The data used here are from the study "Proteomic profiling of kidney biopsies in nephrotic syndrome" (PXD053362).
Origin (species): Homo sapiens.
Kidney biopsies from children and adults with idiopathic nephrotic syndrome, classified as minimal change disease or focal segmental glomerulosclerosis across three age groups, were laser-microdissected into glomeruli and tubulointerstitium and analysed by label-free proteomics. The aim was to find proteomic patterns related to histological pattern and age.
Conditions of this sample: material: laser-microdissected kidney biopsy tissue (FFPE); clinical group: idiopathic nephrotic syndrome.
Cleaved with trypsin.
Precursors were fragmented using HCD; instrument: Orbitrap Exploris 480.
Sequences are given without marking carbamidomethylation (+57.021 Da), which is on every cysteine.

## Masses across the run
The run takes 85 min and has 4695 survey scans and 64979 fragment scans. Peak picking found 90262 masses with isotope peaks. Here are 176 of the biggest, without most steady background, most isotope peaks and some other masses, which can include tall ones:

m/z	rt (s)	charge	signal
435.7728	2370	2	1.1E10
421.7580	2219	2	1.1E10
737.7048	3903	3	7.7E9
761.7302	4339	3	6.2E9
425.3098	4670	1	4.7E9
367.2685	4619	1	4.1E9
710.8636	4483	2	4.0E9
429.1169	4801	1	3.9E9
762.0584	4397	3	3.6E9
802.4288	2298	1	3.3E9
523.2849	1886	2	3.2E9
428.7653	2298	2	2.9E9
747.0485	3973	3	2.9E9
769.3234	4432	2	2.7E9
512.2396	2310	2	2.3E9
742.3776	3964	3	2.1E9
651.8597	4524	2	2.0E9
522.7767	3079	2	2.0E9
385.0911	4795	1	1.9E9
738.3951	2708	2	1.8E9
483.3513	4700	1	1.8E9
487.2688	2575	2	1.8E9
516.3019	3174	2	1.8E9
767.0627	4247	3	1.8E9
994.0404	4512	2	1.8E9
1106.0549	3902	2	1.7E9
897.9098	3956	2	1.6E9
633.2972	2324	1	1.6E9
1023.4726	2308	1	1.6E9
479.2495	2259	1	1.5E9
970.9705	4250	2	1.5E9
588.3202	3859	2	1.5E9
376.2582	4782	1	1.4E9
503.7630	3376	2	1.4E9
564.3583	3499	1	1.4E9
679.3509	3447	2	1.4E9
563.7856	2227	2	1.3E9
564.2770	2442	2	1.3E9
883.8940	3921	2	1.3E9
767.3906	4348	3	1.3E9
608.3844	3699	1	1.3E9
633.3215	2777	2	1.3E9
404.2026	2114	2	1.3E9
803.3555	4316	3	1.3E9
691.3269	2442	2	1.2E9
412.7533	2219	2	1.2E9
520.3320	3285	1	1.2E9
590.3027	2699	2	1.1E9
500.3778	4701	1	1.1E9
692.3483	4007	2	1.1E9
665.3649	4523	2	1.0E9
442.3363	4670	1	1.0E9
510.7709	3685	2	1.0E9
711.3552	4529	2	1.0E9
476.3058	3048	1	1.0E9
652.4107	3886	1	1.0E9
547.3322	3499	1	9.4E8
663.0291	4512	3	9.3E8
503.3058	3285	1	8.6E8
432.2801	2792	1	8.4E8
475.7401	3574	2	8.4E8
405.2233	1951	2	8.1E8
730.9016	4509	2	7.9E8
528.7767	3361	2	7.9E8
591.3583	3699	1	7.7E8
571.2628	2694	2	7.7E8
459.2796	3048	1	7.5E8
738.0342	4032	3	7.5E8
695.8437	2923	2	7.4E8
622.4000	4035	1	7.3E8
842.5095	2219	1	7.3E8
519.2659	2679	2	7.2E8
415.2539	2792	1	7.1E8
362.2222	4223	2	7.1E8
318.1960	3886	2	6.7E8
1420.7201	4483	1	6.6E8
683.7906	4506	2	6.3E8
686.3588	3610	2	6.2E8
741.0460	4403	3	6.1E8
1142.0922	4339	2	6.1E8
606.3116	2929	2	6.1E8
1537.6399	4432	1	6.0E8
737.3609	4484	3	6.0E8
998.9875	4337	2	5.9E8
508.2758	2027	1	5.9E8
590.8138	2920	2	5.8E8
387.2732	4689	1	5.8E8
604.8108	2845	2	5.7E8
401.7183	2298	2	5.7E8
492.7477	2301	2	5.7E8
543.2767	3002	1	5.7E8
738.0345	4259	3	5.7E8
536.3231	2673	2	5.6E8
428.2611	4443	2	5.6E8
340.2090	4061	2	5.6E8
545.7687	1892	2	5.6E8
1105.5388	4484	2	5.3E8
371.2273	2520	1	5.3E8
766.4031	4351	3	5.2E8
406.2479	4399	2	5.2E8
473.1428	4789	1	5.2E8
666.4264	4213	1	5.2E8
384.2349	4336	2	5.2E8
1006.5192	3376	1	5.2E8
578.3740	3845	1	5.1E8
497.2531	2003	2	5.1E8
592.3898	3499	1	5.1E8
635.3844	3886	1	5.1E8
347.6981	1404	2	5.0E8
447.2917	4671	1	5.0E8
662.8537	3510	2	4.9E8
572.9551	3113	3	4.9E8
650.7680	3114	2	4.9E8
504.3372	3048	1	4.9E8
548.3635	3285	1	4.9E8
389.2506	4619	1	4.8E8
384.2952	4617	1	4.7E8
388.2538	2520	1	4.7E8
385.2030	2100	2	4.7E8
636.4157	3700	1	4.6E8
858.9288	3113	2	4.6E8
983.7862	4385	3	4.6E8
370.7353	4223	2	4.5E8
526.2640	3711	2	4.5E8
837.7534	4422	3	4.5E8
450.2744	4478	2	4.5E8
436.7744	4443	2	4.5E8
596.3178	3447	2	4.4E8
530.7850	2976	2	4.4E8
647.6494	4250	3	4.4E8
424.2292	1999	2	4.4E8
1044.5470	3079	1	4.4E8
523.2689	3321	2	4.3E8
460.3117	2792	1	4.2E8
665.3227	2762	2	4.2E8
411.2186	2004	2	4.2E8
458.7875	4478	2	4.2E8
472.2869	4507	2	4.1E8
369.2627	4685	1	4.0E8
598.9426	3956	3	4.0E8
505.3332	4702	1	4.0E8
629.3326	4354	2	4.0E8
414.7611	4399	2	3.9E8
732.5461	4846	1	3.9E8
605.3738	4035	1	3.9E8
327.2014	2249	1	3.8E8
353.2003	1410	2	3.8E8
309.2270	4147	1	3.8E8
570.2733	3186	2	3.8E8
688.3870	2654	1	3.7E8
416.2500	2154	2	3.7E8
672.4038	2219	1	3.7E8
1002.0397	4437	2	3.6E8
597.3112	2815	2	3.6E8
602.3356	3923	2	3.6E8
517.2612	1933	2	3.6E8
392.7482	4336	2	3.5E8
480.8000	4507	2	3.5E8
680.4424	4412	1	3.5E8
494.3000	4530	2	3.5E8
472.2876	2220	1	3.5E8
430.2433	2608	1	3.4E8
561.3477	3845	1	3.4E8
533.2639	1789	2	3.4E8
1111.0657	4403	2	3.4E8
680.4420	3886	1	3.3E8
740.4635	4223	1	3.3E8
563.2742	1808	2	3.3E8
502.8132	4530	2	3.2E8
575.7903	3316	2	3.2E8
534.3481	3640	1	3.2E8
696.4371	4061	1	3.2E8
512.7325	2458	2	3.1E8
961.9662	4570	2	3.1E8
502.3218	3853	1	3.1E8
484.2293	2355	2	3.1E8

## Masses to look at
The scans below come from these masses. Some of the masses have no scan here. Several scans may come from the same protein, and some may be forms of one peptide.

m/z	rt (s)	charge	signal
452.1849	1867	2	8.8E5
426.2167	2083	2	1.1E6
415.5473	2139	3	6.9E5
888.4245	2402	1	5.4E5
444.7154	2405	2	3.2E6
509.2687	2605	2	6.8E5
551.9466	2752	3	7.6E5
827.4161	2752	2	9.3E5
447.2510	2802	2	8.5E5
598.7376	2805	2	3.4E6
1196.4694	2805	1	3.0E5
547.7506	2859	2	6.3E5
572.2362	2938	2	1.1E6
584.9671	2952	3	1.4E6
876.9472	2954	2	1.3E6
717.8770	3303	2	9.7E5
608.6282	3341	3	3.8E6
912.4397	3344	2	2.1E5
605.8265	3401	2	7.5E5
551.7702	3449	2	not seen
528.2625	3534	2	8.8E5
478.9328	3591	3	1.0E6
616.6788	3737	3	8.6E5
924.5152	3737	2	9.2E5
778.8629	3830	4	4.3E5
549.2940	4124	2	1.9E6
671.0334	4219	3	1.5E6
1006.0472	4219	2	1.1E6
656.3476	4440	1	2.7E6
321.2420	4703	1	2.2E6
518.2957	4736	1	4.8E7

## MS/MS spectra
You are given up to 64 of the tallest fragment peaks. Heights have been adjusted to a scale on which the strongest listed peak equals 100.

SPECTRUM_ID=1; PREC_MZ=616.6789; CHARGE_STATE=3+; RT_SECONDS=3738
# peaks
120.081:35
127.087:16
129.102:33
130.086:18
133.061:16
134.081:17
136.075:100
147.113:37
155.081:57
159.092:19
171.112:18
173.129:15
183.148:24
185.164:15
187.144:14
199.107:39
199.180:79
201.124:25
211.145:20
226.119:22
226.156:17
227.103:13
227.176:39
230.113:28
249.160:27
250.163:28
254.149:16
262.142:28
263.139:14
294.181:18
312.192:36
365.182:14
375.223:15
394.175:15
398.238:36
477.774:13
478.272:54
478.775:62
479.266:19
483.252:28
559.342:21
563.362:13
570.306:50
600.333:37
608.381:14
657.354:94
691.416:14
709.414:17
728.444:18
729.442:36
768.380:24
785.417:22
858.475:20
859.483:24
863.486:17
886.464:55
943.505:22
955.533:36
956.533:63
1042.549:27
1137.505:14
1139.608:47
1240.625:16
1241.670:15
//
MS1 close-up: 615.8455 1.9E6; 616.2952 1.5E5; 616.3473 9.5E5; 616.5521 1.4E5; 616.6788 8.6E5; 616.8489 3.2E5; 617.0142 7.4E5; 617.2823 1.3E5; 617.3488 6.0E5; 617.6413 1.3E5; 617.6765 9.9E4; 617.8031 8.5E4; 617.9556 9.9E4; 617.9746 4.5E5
Proposed sequence: ILGNPLTPGVTQGPQIDK
Confidence: very strong
Other candidates: -
From: Aldehyde dehydrogenase 1A1 (ALDH1A1, P00352)
Matched peaks: 129.102 = y1-H2O, 130.086 = y1-NH3, 147.113 = y1, 199.180 = a2, 227.176 = b2, 254.149 = PGV internal, 262.142 = y2, 294.181 = PLT-H2O internal, 312.192 = PLT internal, 375.223 = y3, 398.238 = b4, 478.272 = b5-NH3, 483.252 = PGVTQ internal, 570.306 = y11 2+, 600.333 = y5, 608.381 = b6, 657.354 = y6, 691.416 = b7-H2O, 709.414 = b7, 768.380 = y7-NH3, 785.417 = y7, 863.486 = b9, 886.464 = y8, 1042.549 = y10, 1139.608 = y11

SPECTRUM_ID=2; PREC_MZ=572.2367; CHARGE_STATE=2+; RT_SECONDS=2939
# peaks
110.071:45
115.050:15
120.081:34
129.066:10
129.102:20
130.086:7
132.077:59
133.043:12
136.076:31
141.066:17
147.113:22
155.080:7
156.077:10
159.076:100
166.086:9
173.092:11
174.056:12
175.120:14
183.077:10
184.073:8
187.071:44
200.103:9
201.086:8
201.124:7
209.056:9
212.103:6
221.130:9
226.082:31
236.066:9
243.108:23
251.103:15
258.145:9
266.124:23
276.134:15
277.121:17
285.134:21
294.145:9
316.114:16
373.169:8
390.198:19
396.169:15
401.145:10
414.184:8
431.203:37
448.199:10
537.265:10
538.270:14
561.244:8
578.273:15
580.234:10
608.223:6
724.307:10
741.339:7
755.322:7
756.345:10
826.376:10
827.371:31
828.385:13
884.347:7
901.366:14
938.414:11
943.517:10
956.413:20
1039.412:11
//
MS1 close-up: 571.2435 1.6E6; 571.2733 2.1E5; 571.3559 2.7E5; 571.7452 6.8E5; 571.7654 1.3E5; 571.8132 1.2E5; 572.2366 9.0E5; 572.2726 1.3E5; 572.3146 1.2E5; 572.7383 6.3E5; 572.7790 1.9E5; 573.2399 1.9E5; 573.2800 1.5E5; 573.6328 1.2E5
Proposed sequence: NQCYFHQF
Confidence: very strong
Other candidates: -
From: Amino acid transporter heavy chain SLC3A1 (SLC3A1, Q07837)
Matched peaks: 110.071 = H immonium, 120.081 = F immonium, 133.043 = C(cam) immonium, 136.076 = Y immonium, 166.086 = y1, 226.082 = b2-NH3, 243.108 = b2, 276.134 = y2-H2O, 277.121 = y2-NH3, 294.145 = y2, 431.203 = y3, 448.199 = YFH internal, 561.244 = y4-NH3, 578.273 = y4, 724.307 = y5-NH3, 741.339 = y5, 884.347 = y6-NH3, 901.366 = y6

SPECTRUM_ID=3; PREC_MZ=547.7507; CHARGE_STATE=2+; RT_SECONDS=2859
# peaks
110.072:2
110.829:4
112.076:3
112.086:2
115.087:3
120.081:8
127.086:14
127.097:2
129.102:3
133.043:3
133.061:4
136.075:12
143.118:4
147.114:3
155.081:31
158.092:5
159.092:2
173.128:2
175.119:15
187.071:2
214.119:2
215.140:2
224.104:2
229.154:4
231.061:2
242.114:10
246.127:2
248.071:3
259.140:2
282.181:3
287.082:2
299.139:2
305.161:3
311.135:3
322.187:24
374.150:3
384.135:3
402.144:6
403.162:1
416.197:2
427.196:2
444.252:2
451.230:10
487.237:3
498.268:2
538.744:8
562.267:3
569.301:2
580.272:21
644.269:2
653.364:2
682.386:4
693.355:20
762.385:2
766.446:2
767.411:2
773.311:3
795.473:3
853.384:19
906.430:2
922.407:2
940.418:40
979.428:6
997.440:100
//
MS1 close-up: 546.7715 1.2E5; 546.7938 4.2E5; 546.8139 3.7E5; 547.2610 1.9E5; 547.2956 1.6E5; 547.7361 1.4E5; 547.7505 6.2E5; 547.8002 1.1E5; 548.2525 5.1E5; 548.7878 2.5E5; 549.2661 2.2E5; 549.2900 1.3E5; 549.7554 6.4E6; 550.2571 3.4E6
Proposed sequence: PGSCLEEFR
Confidence: very strong
Other candidates: -
From: Collagen alpha-1(IV) chain (COL4A1, P02462) (or a close relative)
Matched peaks: 112.086 = R-NH3 immonium, 120.081 = F immonium, 127.086 = a2, 133.043 = C(cam) immonium, 155.081 = b2, 158.092 = y1-NH3, 175.119 = y1, 214.119 = a3, 224.104 = b3-H2O, 242.114 = b3, 248.071 = SC internal, 305.161 = y2-NH3, 322.187 = y2, 374.150 = a4, 384.135 = b4-H2O, 402.144 = b4, 403.162 = CLE internal, 427.196 = y6 2+, 451.230 = y3, 538.744 = p-H2O 2+, 562.267 = y4-H2O, 580.272 = y4, 644.269 = b6, 693.355 = y5, 773.311 = b7, 853.384 = y6, 922.407 = y7-H2O, 940.418 = y7, 979.428 = y8-H2O, 997.440 = y8

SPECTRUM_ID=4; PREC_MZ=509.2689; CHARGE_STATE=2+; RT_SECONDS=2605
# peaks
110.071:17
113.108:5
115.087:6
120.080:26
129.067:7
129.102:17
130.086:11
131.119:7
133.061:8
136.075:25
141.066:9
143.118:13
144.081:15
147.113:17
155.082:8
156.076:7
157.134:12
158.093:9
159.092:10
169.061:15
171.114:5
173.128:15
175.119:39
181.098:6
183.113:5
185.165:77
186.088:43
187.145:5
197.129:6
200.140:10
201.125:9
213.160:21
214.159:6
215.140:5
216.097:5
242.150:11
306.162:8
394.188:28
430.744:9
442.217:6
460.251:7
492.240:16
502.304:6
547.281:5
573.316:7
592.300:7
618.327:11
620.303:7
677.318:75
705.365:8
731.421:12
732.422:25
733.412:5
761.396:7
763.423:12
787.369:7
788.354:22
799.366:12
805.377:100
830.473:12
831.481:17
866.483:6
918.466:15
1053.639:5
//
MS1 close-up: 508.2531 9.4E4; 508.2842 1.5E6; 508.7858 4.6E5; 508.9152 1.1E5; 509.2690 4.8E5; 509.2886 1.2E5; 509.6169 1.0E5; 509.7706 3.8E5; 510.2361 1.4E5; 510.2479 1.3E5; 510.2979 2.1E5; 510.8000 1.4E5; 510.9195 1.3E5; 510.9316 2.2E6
Proposed sequence: VLQGQWMR
Confidence: very strong
Other candidates: -
From: Cytochrome b-c1 complex subunit 1, mitochondrial (UQCRC1, P31930)
Matched peaks: 158.093 = y1-NH3, 159.092 = W immonium, 175.119 = y1, 185.165 = a2, 186.088 = QG internal, 213.160 = b2, 242.150 = LQ internal, 306.162 = y2, 492.240 = y3, 620.303 = y4, 677.318 = y5, 788.354 = y6-NH3, 805.377 = y6, 918.466 = y7

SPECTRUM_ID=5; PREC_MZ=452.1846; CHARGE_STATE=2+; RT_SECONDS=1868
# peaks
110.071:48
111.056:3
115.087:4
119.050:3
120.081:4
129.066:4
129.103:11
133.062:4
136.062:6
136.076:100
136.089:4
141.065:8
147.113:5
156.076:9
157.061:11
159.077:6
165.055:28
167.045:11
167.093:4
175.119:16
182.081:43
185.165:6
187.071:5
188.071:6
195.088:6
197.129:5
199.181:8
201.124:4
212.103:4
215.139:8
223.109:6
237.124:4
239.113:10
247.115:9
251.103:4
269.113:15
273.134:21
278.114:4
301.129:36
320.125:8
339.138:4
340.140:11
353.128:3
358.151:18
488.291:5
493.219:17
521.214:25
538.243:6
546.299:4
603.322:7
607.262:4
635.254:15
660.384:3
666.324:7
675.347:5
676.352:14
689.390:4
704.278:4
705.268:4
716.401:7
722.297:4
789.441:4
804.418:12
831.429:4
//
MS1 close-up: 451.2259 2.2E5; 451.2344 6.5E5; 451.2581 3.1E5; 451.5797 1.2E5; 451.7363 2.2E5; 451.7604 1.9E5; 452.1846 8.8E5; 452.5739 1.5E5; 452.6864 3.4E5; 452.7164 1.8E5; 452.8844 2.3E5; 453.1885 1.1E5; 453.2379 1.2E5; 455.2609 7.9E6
Proposed sequence: HYGYNSY
Confidence: very strong
Other candidates: -
From: Cathepsin B (CTSB, P07858)
Matched peaks: 110.071 = H immonium, 136.076 = Y immonium, 182.081 = y1, 251.103 = y2-H2O, 269.113 = y2, 273.134 = a2, 278.114 = YN internal, 301.129 = b2, 340.140 = b3-H2O, 358.151 = b3, 493.219 = a4, 521.214 = b4, 607.262 = a5, 635.254 = b5, 704.278 = b6-H2O, 705.268 = b6-NH3

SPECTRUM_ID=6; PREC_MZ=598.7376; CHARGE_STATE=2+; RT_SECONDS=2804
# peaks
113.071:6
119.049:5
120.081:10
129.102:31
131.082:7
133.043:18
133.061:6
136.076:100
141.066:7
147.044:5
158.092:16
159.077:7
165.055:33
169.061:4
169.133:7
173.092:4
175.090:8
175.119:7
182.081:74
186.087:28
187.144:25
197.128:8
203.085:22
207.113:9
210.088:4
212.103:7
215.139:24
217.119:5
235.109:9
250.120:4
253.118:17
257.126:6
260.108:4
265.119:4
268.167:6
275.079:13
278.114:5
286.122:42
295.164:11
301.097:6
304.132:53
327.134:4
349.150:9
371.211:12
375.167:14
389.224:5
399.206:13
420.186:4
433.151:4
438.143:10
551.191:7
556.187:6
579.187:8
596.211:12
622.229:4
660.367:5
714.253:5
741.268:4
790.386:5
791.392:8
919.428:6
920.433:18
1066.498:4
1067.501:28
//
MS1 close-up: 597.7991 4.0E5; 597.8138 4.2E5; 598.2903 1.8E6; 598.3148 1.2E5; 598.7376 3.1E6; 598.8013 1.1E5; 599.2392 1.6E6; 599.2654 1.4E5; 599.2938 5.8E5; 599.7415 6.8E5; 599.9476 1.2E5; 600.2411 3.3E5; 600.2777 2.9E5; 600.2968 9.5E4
Proposed sequence: GTCNYYANAY
Confidence: very strong
Other candidates: -
From: Collagen alpha-1(IV) chain (COL4A1, P02462)
Matched peaks: 131.082 = a2, 133.043 = C(cam) immonium, 136.076 = Y immonium, 141.066 = b2-H2O, 159.077 = b2, 182.081 = y1, 235.109 = y2-H2O, 253.118 = y2, 257.126 = ANA internal, 301.097 = b3-H2O, 349.150 = y3-H2O, 420.186 = y4-H2O, 433.151 = b4, 438.143 = CNY internal, 579.187 = b5-NH3, 596.211 = b5, 741.268 = b6-H2O

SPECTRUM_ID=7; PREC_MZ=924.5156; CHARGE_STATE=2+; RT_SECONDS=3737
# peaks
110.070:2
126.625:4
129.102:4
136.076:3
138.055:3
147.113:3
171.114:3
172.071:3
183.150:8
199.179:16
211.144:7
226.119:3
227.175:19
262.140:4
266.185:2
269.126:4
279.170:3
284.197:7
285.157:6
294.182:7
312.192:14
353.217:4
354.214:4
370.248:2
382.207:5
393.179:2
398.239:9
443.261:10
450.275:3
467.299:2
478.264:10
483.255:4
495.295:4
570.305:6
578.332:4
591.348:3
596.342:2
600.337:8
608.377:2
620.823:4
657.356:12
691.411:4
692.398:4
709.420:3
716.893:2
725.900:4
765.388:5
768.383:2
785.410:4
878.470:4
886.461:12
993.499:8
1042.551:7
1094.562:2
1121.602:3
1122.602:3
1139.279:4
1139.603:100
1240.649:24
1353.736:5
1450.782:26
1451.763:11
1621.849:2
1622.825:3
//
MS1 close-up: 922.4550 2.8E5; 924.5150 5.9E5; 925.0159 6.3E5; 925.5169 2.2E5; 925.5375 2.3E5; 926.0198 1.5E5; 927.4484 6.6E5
The same neutral mass as scan 1, at another charge and at about the same time. Recurring here: that scan's y2, y5, y6, y7, y8, y10, y11 and y11 2+.
Proposed sequence: ILGNPLTPGVTQGPQIDK
Confidence: very strong
Other candidates: -
From: Aldehyde dehydrogenase 1A1 (ALDH1A1, P00352)
Matched peaks: 129.102 = y1-H2O, 147.113 = y1, 171.114 = LG internal, 172.071 = GN internal, 183.150 = PL-CO internal, 199.179 = a2, 211.144 = PL internal, 226.119 = PQ internal, 227.175 = b2, 262.140 = y2, 266.185 = b3-H2O, 269.126 = GNP internal, 284.197 = b3, 285.157 = LGN internal, 294.182 = PLT-H2O internal, 312.192 = PLT internal, 382.207 = LGNP internal, 398.239 = b4, 467.299 = a5, 478.264 = b5-NH3, 483.255 = PGVTQ internal, 495.295 = b5, 570.305 = y11 2+, 591.348 = b6-NH3, 600.337 = y5, 608.377 = b6, 620.823 = y12 2+, 657.356 = y6, 691.411 = b7-H2O, 692.398 = b7-NH3, 709.420 = b7, 716.893 = y14-H2O 2+, 725.900 = y14 2+, 768.383 = y7-NH3, 785.410 = y7, 886.461 = y8, 1042.551 = y10, 1121.602 = y11-H2O, 1122.602 = y11-H2O 13C, 1139.603 = y11, 1240.649 = y12, 1353.736 = y13, 1450.782 = y14, 1621.849 = y16

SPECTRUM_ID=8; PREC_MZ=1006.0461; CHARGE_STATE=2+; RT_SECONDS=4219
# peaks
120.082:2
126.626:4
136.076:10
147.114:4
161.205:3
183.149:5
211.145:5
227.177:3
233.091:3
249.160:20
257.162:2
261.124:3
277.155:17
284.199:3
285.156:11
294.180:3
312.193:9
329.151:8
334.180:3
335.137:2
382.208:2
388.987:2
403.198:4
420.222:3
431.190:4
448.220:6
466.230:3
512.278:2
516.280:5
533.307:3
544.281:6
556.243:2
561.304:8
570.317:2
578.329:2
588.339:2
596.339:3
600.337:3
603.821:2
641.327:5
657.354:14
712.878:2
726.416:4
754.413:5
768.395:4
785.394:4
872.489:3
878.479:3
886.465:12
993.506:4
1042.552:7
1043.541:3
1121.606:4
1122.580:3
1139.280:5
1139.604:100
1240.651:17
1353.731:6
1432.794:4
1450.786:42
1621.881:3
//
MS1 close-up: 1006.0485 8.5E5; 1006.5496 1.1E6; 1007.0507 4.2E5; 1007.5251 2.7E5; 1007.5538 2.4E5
Compared with scan 7, the neutral mass is about 163.06 Da heavier. Shared peaks include that scan's y5, y6, y8, y10, y11, y12, y13 and y14. Shifted by that mass: that scan's b4 to 561.304 (b5 here), b7 to 872.489 (b8 here).
Proposed sequence: YILGNPLTPGVTQGPQIDK
Confidence: very strong
Other candidates: -
From: Aldehyde dehydrogenase 1A1 (ALDH1A1, P00352)
Matched peaks: 136.076 = Y immonium, 147.114 = y1, 183.149 = PL-CO internal, 211.145 = PL internal, 227.177 = IL internal, 249.160 = a2, 277.155 = b2, 284.199 = ILG internal, 285.156 = LGN internal, 294.180 = PLT-H2O internal, 312.193 = PLT internal, 382.208 = LGNP internal, 533.307 = a5, 544.281 = b5-NH3, 561.304 = b5, 600.337 = y5, 641.327 = b6-NH3, 657.354 = y6, 754.413 = b7-NH3, 768.395 = y7-NH3, 872.489 = b8, 886.465 = y8, 1042.552 = y10, 1121.606 = y11-H2O, 1122.580 = y11-NH3, 1139.604 = y11, 1240.651 = y12, 1353.731 = y13, 1432.794 = y14-H2O, 1450.786 = y14

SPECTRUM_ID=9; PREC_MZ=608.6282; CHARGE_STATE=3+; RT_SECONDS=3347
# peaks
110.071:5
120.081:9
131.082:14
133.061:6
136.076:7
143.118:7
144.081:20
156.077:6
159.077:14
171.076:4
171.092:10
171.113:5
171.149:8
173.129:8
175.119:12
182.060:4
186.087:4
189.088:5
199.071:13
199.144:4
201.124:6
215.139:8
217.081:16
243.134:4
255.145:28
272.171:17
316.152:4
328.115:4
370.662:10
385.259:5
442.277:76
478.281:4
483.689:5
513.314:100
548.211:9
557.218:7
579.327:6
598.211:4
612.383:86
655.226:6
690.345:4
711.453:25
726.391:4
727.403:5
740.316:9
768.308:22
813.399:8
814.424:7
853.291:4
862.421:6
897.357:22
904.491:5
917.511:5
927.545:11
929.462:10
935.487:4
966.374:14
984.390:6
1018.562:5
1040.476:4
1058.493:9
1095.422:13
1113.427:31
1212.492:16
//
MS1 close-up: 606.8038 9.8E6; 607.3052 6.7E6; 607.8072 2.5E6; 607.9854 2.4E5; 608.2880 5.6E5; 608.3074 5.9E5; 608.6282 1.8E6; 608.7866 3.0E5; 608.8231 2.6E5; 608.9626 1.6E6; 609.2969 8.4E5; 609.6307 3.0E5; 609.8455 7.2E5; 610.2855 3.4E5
Proposed sequence: GQDHCGIESEVVAGIPR
Confidence: very strong
Other candidates: -
From: Cathepsin B (CTSB, P07858)
Matched peaks: 110.071 = H immonium, 143.118 = GI-CO internal, 171.113 = GI internal, 171.149 = VV-CO internal, 175.119 = y1, 186.087 = b2, 189.088 = ES-CO internal, 199.071 = ES-H2O internal, 199.144 = VV internal, 215.139 = IE-CO internal, 217.081 = ES internal, 243.134 = IE internal, 255.145 = y2-NH3, 272.171 = y2, 316.152 = SEV internal, 328.115 = b6 2+, 385.259 = y3, 442.277 = y4, 483.689 = b9-H2O 2+, 513.314 = y5, 548.211 = b10-H2O 2+, 557.218 = b10 2+, 598.211 = b5, 612.383 = y6, 655.226 = b6, 711.453 = y7, 740.316 = a7, 768.308 = b7, 897.357 = b8, 966.374 = b9-H2O, 984.390 = b9, 1095.422 = b10-H2O, 1113.427 = b10, 1212.492 = b11

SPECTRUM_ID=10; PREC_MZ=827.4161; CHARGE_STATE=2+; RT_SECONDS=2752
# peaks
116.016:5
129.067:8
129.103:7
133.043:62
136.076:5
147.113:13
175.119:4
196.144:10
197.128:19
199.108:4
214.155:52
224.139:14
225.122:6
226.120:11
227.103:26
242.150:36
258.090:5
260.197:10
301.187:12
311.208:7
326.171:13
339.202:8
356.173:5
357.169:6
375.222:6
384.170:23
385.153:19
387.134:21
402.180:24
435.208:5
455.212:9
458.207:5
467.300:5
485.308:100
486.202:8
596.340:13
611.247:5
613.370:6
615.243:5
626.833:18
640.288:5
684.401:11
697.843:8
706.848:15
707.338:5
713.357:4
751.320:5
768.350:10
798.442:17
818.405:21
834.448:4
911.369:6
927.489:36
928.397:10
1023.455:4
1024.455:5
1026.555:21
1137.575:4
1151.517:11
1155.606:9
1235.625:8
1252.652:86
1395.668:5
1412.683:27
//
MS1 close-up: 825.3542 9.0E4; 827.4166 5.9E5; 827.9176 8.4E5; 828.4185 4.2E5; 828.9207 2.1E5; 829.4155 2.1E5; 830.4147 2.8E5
Proposed sequence: QICPEVENAQPGALK
Confidence: very strong
Other candidates: -
From: Medium-chain acyl-CoA ligase ACSF2, mitochondrial (ACSF2, Q96CM8)
Matched peaks: 129.067 = GA internal, 129.103 = y1-H2O, 133.043 = C(cam) immonium, 147.113 = y1, 199.108 = PE-CO internal, 214.155 = a2, 224.139 = b2-H2O, 225.122 = b2-NH3, 226.120 = QP internal, 227.103 = PE internal, 242.150 = b2, 258.090 = CP internal, 260.197 = y2, 326.171 = PEV internal, 339.202 = PGAL internal, 384.170 = b3-H2O, 385.153 = b3-NH3, 387.134 = CPE internal, 402.180 = b3, 455.212 = PEVE internal, 485.308 = y5, 486.202 = CPEV internal, 596.340 = y6-NH3, 611.247 = b5-NH3, 613.370 = y6, 626.833 = y12 2+, 640.288 = PEVENA internal, 684.401 = y7, 697.843 = y13-H2O 2+, 706.848 = y13 2+, 798.442 = y8, 818.405 = p-H2O 2+, 927.489 = y9, 1023.455 = b9-H2O, 1024.455 = b9-NH3, 1026.555 = y10, 1137.575 = y11-H2O, 1151.517 = b10-H2O, 1155.606 = y11, 1235.625 = y12-NH3, 1252.652 = y12, 1395.668 = y13-NH3, 1412.683 = y13

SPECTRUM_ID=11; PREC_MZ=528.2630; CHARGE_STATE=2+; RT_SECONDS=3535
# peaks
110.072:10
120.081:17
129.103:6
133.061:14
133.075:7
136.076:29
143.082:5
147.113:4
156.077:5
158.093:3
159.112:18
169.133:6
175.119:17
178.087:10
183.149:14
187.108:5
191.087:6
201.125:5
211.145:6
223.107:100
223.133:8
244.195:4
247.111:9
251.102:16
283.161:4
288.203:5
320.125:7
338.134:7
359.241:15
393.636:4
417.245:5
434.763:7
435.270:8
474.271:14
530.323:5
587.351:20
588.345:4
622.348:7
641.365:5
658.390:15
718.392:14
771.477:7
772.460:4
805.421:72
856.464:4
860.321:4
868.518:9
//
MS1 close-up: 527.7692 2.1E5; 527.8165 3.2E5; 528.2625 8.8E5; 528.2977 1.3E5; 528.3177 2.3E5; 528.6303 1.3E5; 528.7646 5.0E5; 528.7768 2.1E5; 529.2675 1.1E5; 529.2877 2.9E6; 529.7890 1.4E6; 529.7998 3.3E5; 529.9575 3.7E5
Proposed sequence: SYSMLDAIR
Confidence: very strong
Other candidates: -
From: Guanine deaminase (GDA, Q9Y2T3)
Matched peaks: 136.076 = Y immonium, 158.093 = y1-NH3, 175.119 = y1, 223.107 = a2, 251.102 = b2, 288.203 = y2, 320.125 = b3-H2O, 338.134 = b3, 359.241 = y3, 474.271 = y4, 587.351 = y5, 718.392 = y6, 805.421 = y7

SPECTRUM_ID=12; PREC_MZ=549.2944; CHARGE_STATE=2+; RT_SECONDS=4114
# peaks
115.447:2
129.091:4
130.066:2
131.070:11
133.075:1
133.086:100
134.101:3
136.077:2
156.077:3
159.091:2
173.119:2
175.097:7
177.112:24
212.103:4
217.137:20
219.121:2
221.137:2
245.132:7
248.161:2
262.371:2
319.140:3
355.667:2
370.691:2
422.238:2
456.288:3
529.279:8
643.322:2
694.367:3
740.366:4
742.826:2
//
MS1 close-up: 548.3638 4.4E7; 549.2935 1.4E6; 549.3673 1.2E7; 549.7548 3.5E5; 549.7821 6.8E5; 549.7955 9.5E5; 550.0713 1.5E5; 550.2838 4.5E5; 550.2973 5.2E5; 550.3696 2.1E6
Proposed sequence: MILPNPLYH
Confidence: very strong
Other candidates: -
From: Medium-chain acyl-CoA ligase ACSF2, mitochondrial (ACSF2, Q96CM8)
Matched peaks: 136.077 = Y immonium, 156.077 = y1, 217.137 = a2, 245.132 = b2, 319.140 = y2, 370.691 = y6 2+, 422.238 = LPNP internal, 529.279 = y4, 643.322 = y5, 740.366 = y6

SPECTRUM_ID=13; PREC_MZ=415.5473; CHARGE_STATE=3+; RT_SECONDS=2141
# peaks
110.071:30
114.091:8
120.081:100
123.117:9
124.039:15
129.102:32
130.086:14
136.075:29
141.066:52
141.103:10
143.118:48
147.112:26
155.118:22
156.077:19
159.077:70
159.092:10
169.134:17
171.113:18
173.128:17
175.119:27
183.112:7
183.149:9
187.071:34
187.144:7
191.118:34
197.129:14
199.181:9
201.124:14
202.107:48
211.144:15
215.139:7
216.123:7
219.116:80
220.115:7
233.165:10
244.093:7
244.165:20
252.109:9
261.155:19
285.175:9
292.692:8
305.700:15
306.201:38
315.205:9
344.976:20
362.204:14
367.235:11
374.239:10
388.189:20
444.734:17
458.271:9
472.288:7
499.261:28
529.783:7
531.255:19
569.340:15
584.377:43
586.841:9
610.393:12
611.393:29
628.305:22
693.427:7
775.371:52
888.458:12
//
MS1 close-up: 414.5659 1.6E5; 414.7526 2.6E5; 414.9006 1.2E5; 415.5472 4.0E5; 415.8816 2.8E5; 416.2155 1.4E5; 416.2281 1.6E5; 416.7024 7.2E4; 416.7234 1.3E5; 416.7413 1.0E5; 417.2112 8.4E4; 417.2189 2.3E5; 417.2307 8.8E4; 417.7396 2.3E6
Proposed sequence: GEGLIFEHNTK
Confidence: very strong
Other candidates: -
From: Amino acid transporter heavy chain SLC3A1 (SLC3A1, Q07837)
Matched peaks: 110.071 = H immonium, 120.081 = F immonium, 129.102 = y1-H2O, 130.086 = y1-NH3, 147.112 = y1, 159.077 = a2, 187.071 = b2, 244.093 = b3, 362.204 = y3, 388.189 = y6 2+, 444.734 = y7 2+, 499.261 = y4, 529.783 = y9 2+, 628.305 = y5, 775.371 = y6, 888.458 = y7

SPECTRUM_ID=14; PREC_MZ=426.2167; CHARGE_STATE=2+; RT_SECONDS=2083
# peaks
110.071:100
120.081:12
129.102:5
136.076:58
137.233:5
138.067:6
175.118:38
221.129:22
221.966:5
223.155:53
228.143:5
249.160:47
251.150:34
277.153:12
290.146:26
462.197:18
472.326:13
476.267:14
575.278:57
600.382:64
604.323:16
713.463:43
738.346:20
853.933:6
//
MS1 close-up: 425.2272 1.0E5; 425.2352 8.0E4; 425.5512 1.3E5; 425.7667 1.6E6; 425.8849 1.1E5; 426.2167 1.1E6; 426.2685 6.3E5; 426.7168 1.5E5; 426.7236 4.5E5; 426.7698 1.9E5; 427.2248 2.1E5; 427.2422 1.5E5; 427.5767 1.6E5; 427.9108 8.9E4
Proposed sequence: LYLGDDR
Confidence: very strong
Other candidates: -
From: Guanine deaminase (GDA, Q9Y2T3)
Matched peaks: 136.076 = Y immonium, 175.118 = y1, 249.160 = a2, 277.153 = b2, 290.146 = y2, 462.197 = y4, 575.278 = y5, 738.346 = y6

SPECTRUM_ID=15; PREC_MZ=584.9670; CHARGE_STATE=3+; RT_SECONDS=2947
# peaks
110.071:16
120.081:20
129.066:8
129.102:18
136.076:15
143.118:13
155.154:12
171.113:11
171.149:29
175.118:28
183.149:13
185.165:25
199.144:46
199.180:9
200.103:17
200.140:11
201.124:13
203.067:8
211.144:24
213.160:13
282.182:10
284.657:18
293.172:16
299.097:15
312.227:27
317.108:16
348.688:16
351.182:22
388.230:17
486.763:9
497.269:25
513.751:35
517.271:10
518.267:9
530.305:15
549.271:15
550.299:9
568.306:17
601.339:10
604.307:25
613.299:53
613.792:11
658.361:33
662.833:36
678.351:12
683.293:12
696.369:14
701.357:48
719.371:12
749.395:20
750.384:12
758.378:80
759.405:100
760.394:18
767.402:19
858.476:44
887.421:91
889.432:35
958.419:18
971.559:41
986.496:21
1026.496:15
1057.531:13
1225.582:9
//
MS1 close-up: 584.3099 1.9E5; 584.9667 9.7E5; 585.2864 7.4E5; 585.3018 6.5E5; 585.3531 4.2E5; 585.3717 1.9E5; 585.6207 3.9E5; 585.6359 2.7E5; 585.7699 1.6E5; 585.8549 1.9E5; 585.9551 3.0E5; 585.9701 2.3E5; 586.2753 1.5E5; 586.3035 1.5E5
Proposed sequence: QGTPLAQAVEGPSENVR
Confidence: very strong
Other candidates: -
From: Cytochrome b-c1 complex subunit 1, mitochondrial (UQCRC1, P31930)
Matched peaks: 175.118 = y1, 282.182 = PLA internal, 351.182 = y6 2+, 388.230 = y3, 497.269 = b5, 517.271 = y4, 550.299 = b6-H2O, 568.306 = b6, 604.307 = y5, 678.351 = b7-H2O, 696.369 = b7, 701.357 = y6, 749.395 = b8-H2O, 750.384 = b8-NH3, 758.378 = y7, 767.402 = b8, 887.421 = y8, 986.496 = y9, 1057.531 = y10

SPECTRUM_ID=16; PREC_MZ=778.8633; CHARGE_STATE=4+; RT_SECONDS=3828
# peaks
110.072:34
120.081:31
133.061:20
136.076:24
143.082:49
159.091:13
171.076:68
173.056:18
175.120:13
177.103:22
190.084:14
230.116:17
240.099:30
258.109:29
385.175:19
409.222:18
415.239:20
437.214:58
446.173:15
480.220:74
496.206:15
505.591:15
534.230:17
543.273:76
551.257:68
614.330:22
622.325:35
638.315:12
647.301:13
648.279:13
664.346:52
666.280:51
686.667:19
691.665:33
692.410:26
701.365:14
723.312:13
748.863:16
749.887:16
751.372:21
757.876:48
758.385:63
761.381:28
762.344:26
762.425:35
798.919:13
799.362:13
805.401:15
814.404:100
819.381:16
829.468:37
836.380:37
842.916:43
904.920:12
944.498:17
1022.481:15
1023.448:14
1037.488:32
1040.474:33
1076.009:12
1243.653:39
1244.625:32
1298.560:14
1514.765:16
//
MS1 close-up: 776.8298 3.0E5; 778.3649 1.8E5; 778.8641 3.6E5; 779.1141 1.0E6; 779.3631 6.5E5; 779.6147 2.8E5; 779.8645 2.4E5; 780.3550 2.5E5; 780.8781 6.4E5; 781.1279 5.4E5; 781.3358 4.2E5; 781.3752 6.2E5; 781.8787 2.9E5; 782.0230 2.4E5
Proposed sequence: GFP(ox)GPP(ox)GP(ox)DGLP(ox)GSMGP(ox)P(ox)GTP(ox)SVDHGFLVTR
Confidence: very weak
Other candidates: GFP(ox)GP(ox)P(ox)GPDGLP(ox)GSMGP(ox)P(ox)GTP(ox)SVDHGFLVTR [very weak]
From: Collagen alpha-1(IV) chain (COL4A1, P02462), if the peptide is right
Matched peaks for the leading candidate: 110.072 = H immonium, 120.081 = F immonium, 175.120 = y1, 177.103 = a2, 240.099 = P(ox)GS-H2O internal, 258.109 = P(ox)GS internal, 385.175 = P(ox)P(ox)GT internal, 415.239 = y7 2+, 446.173 = P(ox)GSMG internal, 496.206 = PP(ox)GP(ox)D internal, 505.591 = y14 3+, 543.273 = y15 3+, 622.325 = y11 2+, 664.346 = y12-NH3 2+, 691.665 = y20 3+, 692.410 = y6, 701.365 = y13 2+, 757.876 = y14 2+, 758.385 = y14 2+ 13C, 805.401 = y15-H2O 2+, 814.404 = y15 2+, 829.468 = y7, 842.916 = y16 2+, 944.498 = y8, 1040.474 = b11, 1243.653 = y11, 1514.765 = y14

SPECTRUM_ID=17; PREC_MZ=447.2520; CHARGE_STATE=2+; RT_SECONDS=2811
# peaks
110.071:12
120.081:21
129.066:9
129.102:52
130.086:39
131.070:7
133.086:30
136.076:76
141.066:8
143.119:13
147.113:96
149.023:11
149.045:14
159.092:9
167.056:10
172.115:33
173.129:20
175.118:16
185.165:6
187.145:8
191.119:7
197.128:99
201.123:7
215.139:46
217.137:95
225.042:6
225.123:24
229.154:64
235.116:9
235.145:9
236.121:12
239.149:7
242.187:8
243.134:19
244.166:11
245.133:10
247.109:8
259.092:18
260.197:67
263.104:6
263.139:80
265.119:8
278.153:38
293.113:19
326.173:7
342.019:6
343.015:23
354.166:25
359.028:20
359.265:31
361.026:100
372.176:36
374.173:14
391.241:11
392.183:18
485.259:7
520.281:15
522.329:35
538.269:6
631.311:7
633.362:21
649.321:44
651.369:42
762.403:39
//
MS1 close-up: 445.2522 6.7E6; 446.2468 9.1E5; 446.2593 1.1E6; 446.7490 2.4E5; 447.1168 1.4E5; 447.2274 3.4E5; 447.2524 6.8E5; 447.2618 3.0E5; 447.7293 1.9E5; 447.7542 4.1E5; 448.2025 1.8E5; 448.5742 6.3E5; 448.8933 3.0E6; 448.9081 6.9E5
Proposed sequence: ELEYVLK
Confidence: very strong
Other candidates: -
From: Medium-chain acyl-CoA ligase ACSF2, mitochondrial (ACSF2, Q96CM8)
Matched peaks: 129.102 = y1-H2O, 130.086 = y1-NH3, 136.076 = Y immonium, 147.113 = y1, 215.139 = a2, 225.123 = b2-H2O, 242.187 = y2-H2O, 243.134 = b2, 260.197 = y2, 354.166 = b3-H2O, 359.265 = y3, 372.176 = b3, 392.183 = EYV internal, 522.329 = y4, 633.362 = y5-H2O, 651.369 = y5
Likely also present: MLEEIMK/2 at m/z 447.23, with 245.133 = b2, 278.153 = y2, 374.173 = b3, 520.281 = y4, 649.321 = y5, 762.403 = y6

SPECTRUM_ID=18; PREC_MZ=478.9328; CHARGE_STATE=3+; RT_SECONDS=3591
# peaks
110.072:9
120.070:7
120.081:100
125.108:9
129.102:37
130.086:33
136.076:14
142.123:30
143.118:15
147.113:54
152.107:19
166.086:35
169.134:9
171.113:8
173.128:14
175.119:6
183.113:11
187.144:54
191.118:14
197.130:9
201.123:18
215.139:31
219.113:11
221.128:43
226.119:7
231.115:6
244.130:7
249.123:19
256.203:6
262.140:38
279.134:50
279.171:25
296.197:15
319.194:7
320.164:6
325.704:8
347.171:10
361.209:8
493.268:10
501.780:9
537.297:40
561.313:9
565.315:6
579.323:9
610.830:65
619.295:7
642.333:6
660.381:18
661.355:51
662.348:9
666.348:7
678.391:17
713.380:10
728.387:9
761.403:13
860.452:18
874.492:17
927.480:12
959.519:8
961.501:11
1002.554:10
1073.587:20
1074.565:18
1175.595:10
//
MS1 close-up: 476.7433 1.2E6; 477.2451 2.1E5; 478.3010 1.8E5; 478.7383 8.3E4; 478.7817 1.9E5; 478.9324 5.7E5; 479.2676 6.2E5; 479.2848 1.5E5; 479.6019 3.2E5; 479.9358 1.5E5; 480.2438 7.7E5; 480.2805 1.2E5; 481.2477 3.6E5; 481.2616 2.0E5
Proposed sequence: LTFAQLK(me)EEVDK
Confidence: strong
Other candidates: -
From: Medium-chain acyl-CoA ligase ACSF2, mitochondrial (ACSF2, Q96CM8)
Matched peaks: 120.081 = F immonium, 129.102 = y1-H2O, 130.086 = y1-NH3, 147.113 = y1, 187.144 = a2, 191.118 = FA-CO internal, 197.130 = b2-H2O, 215.139 = b2, 219.113 = FA internal, 221.128 = TF-CO internal, 231.115 = TF-H2O internal, 244.130 = y2-H2O, 249.123 = TF internal, 256.203 = LK(me) internal, 262.140 = y2, 320.164 = TFA internal, 347.171 = FAQ internal, 361.209 = y3, 493.268 = y8-NH3 2+, 501.780 = y8 2+, 537.297 = y9 2+, 561.313 = b5, 610.830 = y10 2+, 619.295 = y5, 661.355 = y11 2+, 761.403 = y6, 874.492 = y7, 1002.554 = y8, 1073.587 = y9

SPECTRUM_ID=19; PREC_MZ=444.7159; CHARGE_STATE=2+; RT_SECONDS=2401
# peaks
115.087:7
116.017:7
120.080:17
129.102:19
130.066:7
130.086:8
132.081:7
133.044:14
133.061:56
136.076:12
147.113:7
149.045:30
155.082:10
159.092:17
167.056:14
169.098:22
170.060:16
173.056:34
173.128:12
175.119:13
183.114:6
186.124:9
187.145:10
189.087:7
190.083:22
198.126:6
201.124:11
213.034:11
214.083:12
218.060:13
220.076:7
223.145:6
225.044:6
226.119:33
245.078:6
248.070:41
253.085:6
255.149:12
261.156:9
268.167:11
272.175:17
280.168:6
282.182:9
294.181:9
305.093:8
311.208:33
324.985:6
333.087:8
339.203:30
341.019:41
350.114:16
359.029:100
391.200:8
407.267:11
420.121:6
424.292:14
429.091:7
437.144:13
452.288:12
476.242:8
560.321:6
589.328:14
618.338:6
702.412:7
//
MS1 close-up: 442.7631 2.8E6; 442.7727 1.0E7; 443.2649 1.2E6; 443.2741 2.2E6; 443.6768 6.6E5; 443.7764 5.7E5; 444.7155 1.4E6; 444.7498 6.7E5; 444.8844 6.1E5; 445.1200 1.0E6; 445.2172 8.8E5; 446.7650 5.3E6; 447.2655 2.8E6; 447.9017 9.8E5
Proposed sequence: IGPALSCGN
Confidence: very strong
Other candidates: -
From: Aldehyde dehydrogenase 1A1 (ALDH1A1, P00352)
Matched peaks: 133.044 = C(cam) immonium, 133.061 = y1, 173.056 = y2-NH3, 190.083 = y2, 226.119 = GPA internal, 268.167 = b3, 282.182 = PAL internal, 305.093 = SCG internal, 311.208 = a4, 333.087 = y3-NH3, 339.203 = b4, 350.114 = y3, 420.121 = y4-NH3, 424.292 = a5, 437.144 = y4, 452.288 = b5

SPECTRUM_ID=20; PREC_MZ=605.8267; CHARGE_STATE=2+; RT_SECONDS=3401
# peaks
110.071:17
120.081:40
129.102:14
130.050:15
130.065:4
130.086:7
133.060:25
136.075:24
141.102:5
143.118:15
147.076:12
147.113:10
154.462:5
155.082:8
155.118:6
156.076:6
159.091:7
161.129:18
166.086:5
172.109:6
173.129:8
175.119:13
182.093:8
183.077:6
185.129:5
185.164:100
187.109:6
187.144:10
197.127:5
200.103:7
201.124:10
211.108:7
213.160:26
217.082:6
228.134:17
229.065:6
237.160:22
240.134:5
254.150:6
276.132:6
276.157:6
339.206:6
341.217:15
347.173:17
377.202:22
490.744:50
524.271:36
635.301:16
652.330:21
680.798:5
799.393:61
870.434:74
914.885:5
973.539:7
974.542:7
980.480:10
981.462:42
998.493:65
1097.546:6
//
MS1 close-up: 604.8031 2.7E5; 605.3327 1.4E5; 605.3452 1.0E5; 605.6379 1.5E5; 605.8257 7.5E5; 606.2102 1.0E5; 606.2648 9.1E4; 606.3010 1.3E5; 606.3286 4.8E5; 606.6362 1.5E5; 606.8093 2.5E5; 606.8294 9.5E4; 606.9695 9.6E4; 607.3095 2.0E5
Proposed sequence: not identified

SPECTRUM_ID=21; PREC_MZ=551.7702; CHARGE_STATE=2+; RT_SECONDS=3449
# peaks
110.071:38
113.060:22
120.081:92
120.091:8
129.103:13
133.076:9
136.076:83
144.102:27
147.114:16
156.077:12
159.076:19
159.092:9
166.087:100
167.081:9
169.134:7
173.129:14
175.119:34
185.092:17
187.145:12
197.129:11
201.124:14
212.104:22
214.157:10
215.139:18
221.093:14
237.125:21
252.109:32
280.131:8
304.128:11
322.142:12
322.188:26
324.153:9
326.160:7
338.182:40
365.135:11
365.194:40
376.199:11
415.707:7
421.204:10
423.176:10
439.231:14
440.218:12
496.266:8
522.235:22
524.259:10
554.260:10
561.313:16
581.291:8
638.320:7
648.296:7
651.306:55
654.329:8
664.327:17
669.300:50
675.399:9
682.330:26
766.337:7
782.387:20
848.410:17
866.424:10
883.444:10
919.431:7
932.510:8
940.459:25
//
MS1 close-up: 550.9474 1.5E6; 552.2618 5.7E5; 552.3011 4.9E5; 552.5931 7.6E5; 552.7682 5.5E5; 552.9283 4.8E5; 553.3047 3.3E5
Proposed sequence: TVHWGTPSAF
Confidence: very strong
Other candidates: -
From: Xaa-Pro aminopeptidase 2 (XPNPEP2, O43895)
Matched peaks: 110.071 = H immonium, 120.081 = F immonium, 159.092 = W immonium, 166.087 = y1, 173.129 = a2, 201.124 = b2, 237.125 = y2, 324.153 = y3, 338.182 = b3, 421.204 = y4, 496.266 = a4, 524.259 = b4, 581.291 = b5, 664.327 = b6-H2O, 682.330 = b6, 848.410 = b8-H2O, 866.424 = b8, 919.431 = b9-H2O

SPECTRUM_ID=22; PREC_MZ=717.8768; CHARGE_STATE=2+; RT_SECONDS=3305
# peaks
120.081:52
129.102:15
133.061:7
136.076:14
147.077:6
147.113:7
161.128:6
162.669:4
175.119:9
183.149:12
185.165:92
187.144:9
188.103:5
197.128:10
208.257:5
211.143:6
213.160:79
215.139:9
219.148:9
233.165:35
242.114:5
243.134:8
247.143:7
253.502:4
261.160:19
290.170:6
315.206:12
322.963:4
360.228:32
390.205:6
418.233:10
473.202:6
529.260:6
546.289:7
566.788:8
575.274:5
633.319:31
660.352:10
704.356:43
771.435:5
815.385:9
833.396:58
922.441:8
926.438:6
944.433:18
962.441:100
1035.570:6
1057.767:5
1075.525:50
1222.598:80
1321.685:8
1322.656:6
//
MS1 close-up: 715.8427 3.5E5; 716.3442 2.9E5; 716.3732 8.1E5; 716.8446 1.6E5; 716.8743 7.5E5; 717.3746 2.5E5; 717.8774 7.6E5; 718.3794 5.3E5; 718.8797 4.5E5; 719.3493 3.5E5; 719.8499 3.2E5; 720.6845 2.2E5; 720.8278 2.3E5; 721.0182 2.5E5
Proposed sequence: IVFLEEASQQE(me)K
Confidence: strong
Other candidates: -
From: Guanine deaminase (GDA, Q9Y2T3)
Matched peaks: 120.081 = F immonium, 129.102 = y1-H2O, 147.113 = y1, 185.165 = a2, 213.160 = b2, 215.139 = LE-CO internal, 219.148 = VF-CO internal, 233.165 = FL-CO internal, 243.134 = LE internal, 247.143 = VF internal, 261.160 = FL internal, 290.170 = y2, 360.228 = b3, 390.205 = FLE internal, 418.233 = y3, 529.260 = y4-NH3, 546.289 = y4, 633.319 = y5, 704.356 = y6, 815.385 = y7-H2O, 833.396 = y7, 944.433 = y8-H2O, 962.441 = y8, 1075.525 = y9, 1222.598 = y10

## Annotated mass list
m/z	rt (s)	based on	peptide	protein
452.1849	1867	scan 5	HYGYNSY	CTSB
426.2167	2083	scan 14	LYLGDDR	GDA
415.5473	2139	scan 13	GEGLIFEHNTK	SLC3A1
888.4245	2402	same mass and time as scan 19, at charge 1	IGPALSCGN	ALDH1A1
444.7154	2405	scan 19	IGPALSCGN	ALDH1A1
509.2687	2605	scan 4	VLQGQWMR	UQCRC1
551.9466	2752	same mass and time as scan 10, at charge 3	QICPEVENAQPGALK	ACSF2
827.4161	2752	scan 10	QICPEVENAQPGALK	ACSF2
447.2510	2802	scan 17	ELEYVLK	ACSF2
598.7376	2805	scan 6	GTCNYYANAY	COL4A1
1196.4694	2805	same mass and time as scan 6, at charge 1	GTCNYYANAY	COL4A1
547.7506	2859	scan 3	PGSCLEEFR	COL4A1 (or a close relative)
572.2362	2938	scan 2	NQCYFHQF	SLC3A1
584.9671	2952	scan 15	QGTPLAQAVEGPSENVR	UQCRC1
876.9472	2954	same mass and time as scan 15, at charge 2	QGTPLAQAVEGPSENVR	UQCRC1
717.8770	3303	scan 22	IVFLEEASQQE(me)K	GDA
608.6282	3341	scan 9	GQDHCGIESEVVAGIPR	CTSB
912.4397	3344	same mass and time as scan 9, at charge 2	GQDHCGIESEVVAGIPR	CTSB
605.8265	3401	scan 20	unassigned	-
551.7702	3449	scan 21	TVHWGTPSAF	XPNPEP2
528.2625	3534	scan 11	SYSMLDAIR	GDA
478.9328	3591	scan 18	LTFAQLK(me)EEVDK	ACSF2
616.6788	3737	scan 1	ILGNPLTPGVTQGPQIDK	ALDH1A1
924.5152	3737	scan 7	ILGNPLTPGVTQGPQIDK	ALDH1A1
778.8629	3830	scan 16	GFP(ox)GPP(ox)GP(ox)DGLP(ox)GSMGP(ox)P(ox)GTP(ox)SVDHGFLVTR (only a guess)	COL4A1, if the peptide is right
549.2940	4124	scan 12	MILPNPLYH	ACSF2
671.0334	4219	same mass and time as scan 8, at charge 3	YILGNPLTPGVTQGPQIDK	ALDH1A1
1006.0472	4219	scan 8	YILGNPLTPGVTQGPQIDK	ALDH1A1
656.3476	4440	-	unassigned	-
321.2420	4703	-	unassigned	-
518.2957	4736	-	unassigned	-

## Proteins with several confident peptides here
- Scans 1, 7, 8 and 19: 3 peptides of Aldehyde dehydrogenase 1A1 (ALDH1A1, P00352). These scans cover residues 180-188 and 330-348 of its 501 residues.
- Scans 2 and 13: 2 peptides of Amino acid transporter heavy chain SLC3A1 (SLC3A1, Q07837). These scans cover residues 271-278 and 643-653 of its 685 residues.
- Scans 3 and 6: 2 peptides of Collagen alpha-1(IV) chain (COL4A1, P02462). These scans cover residues 1601-1609 and 1620-1629 of its 1669 residues. 1 of the peptides could also come from a close relative. Scan 16 may belong here too.
- Scans 4 and 15: 2 peptides of Cytochrome b-c1 complex subunit 1, mitochondrial (UQCRC1, P31930). These scans cover residues 193-209 and 371-378 of its 480 residues.
- Scans 5 and 9: 2 peptides of Cathepsin B (CTSB, P07858). These scans cover residues 224-230 and 315-331 of its 339 residues.
- Scans 10, 12, 17 and 18: 4 peptides of Medium-chain acyl-CoA ligase ACSF2, mitochondrial (ACSF2, Q96CM8). These scans cover residues 100-111, 162-168, 192-206 and 303-311 of its 615 residues.
- Scans 11, 14 and 22: 3 peptides of Guanine deaminase (GDA, Q9Y2T3). These scans cover residues 42-53, 336-344 and 429-435 of its 454 residues.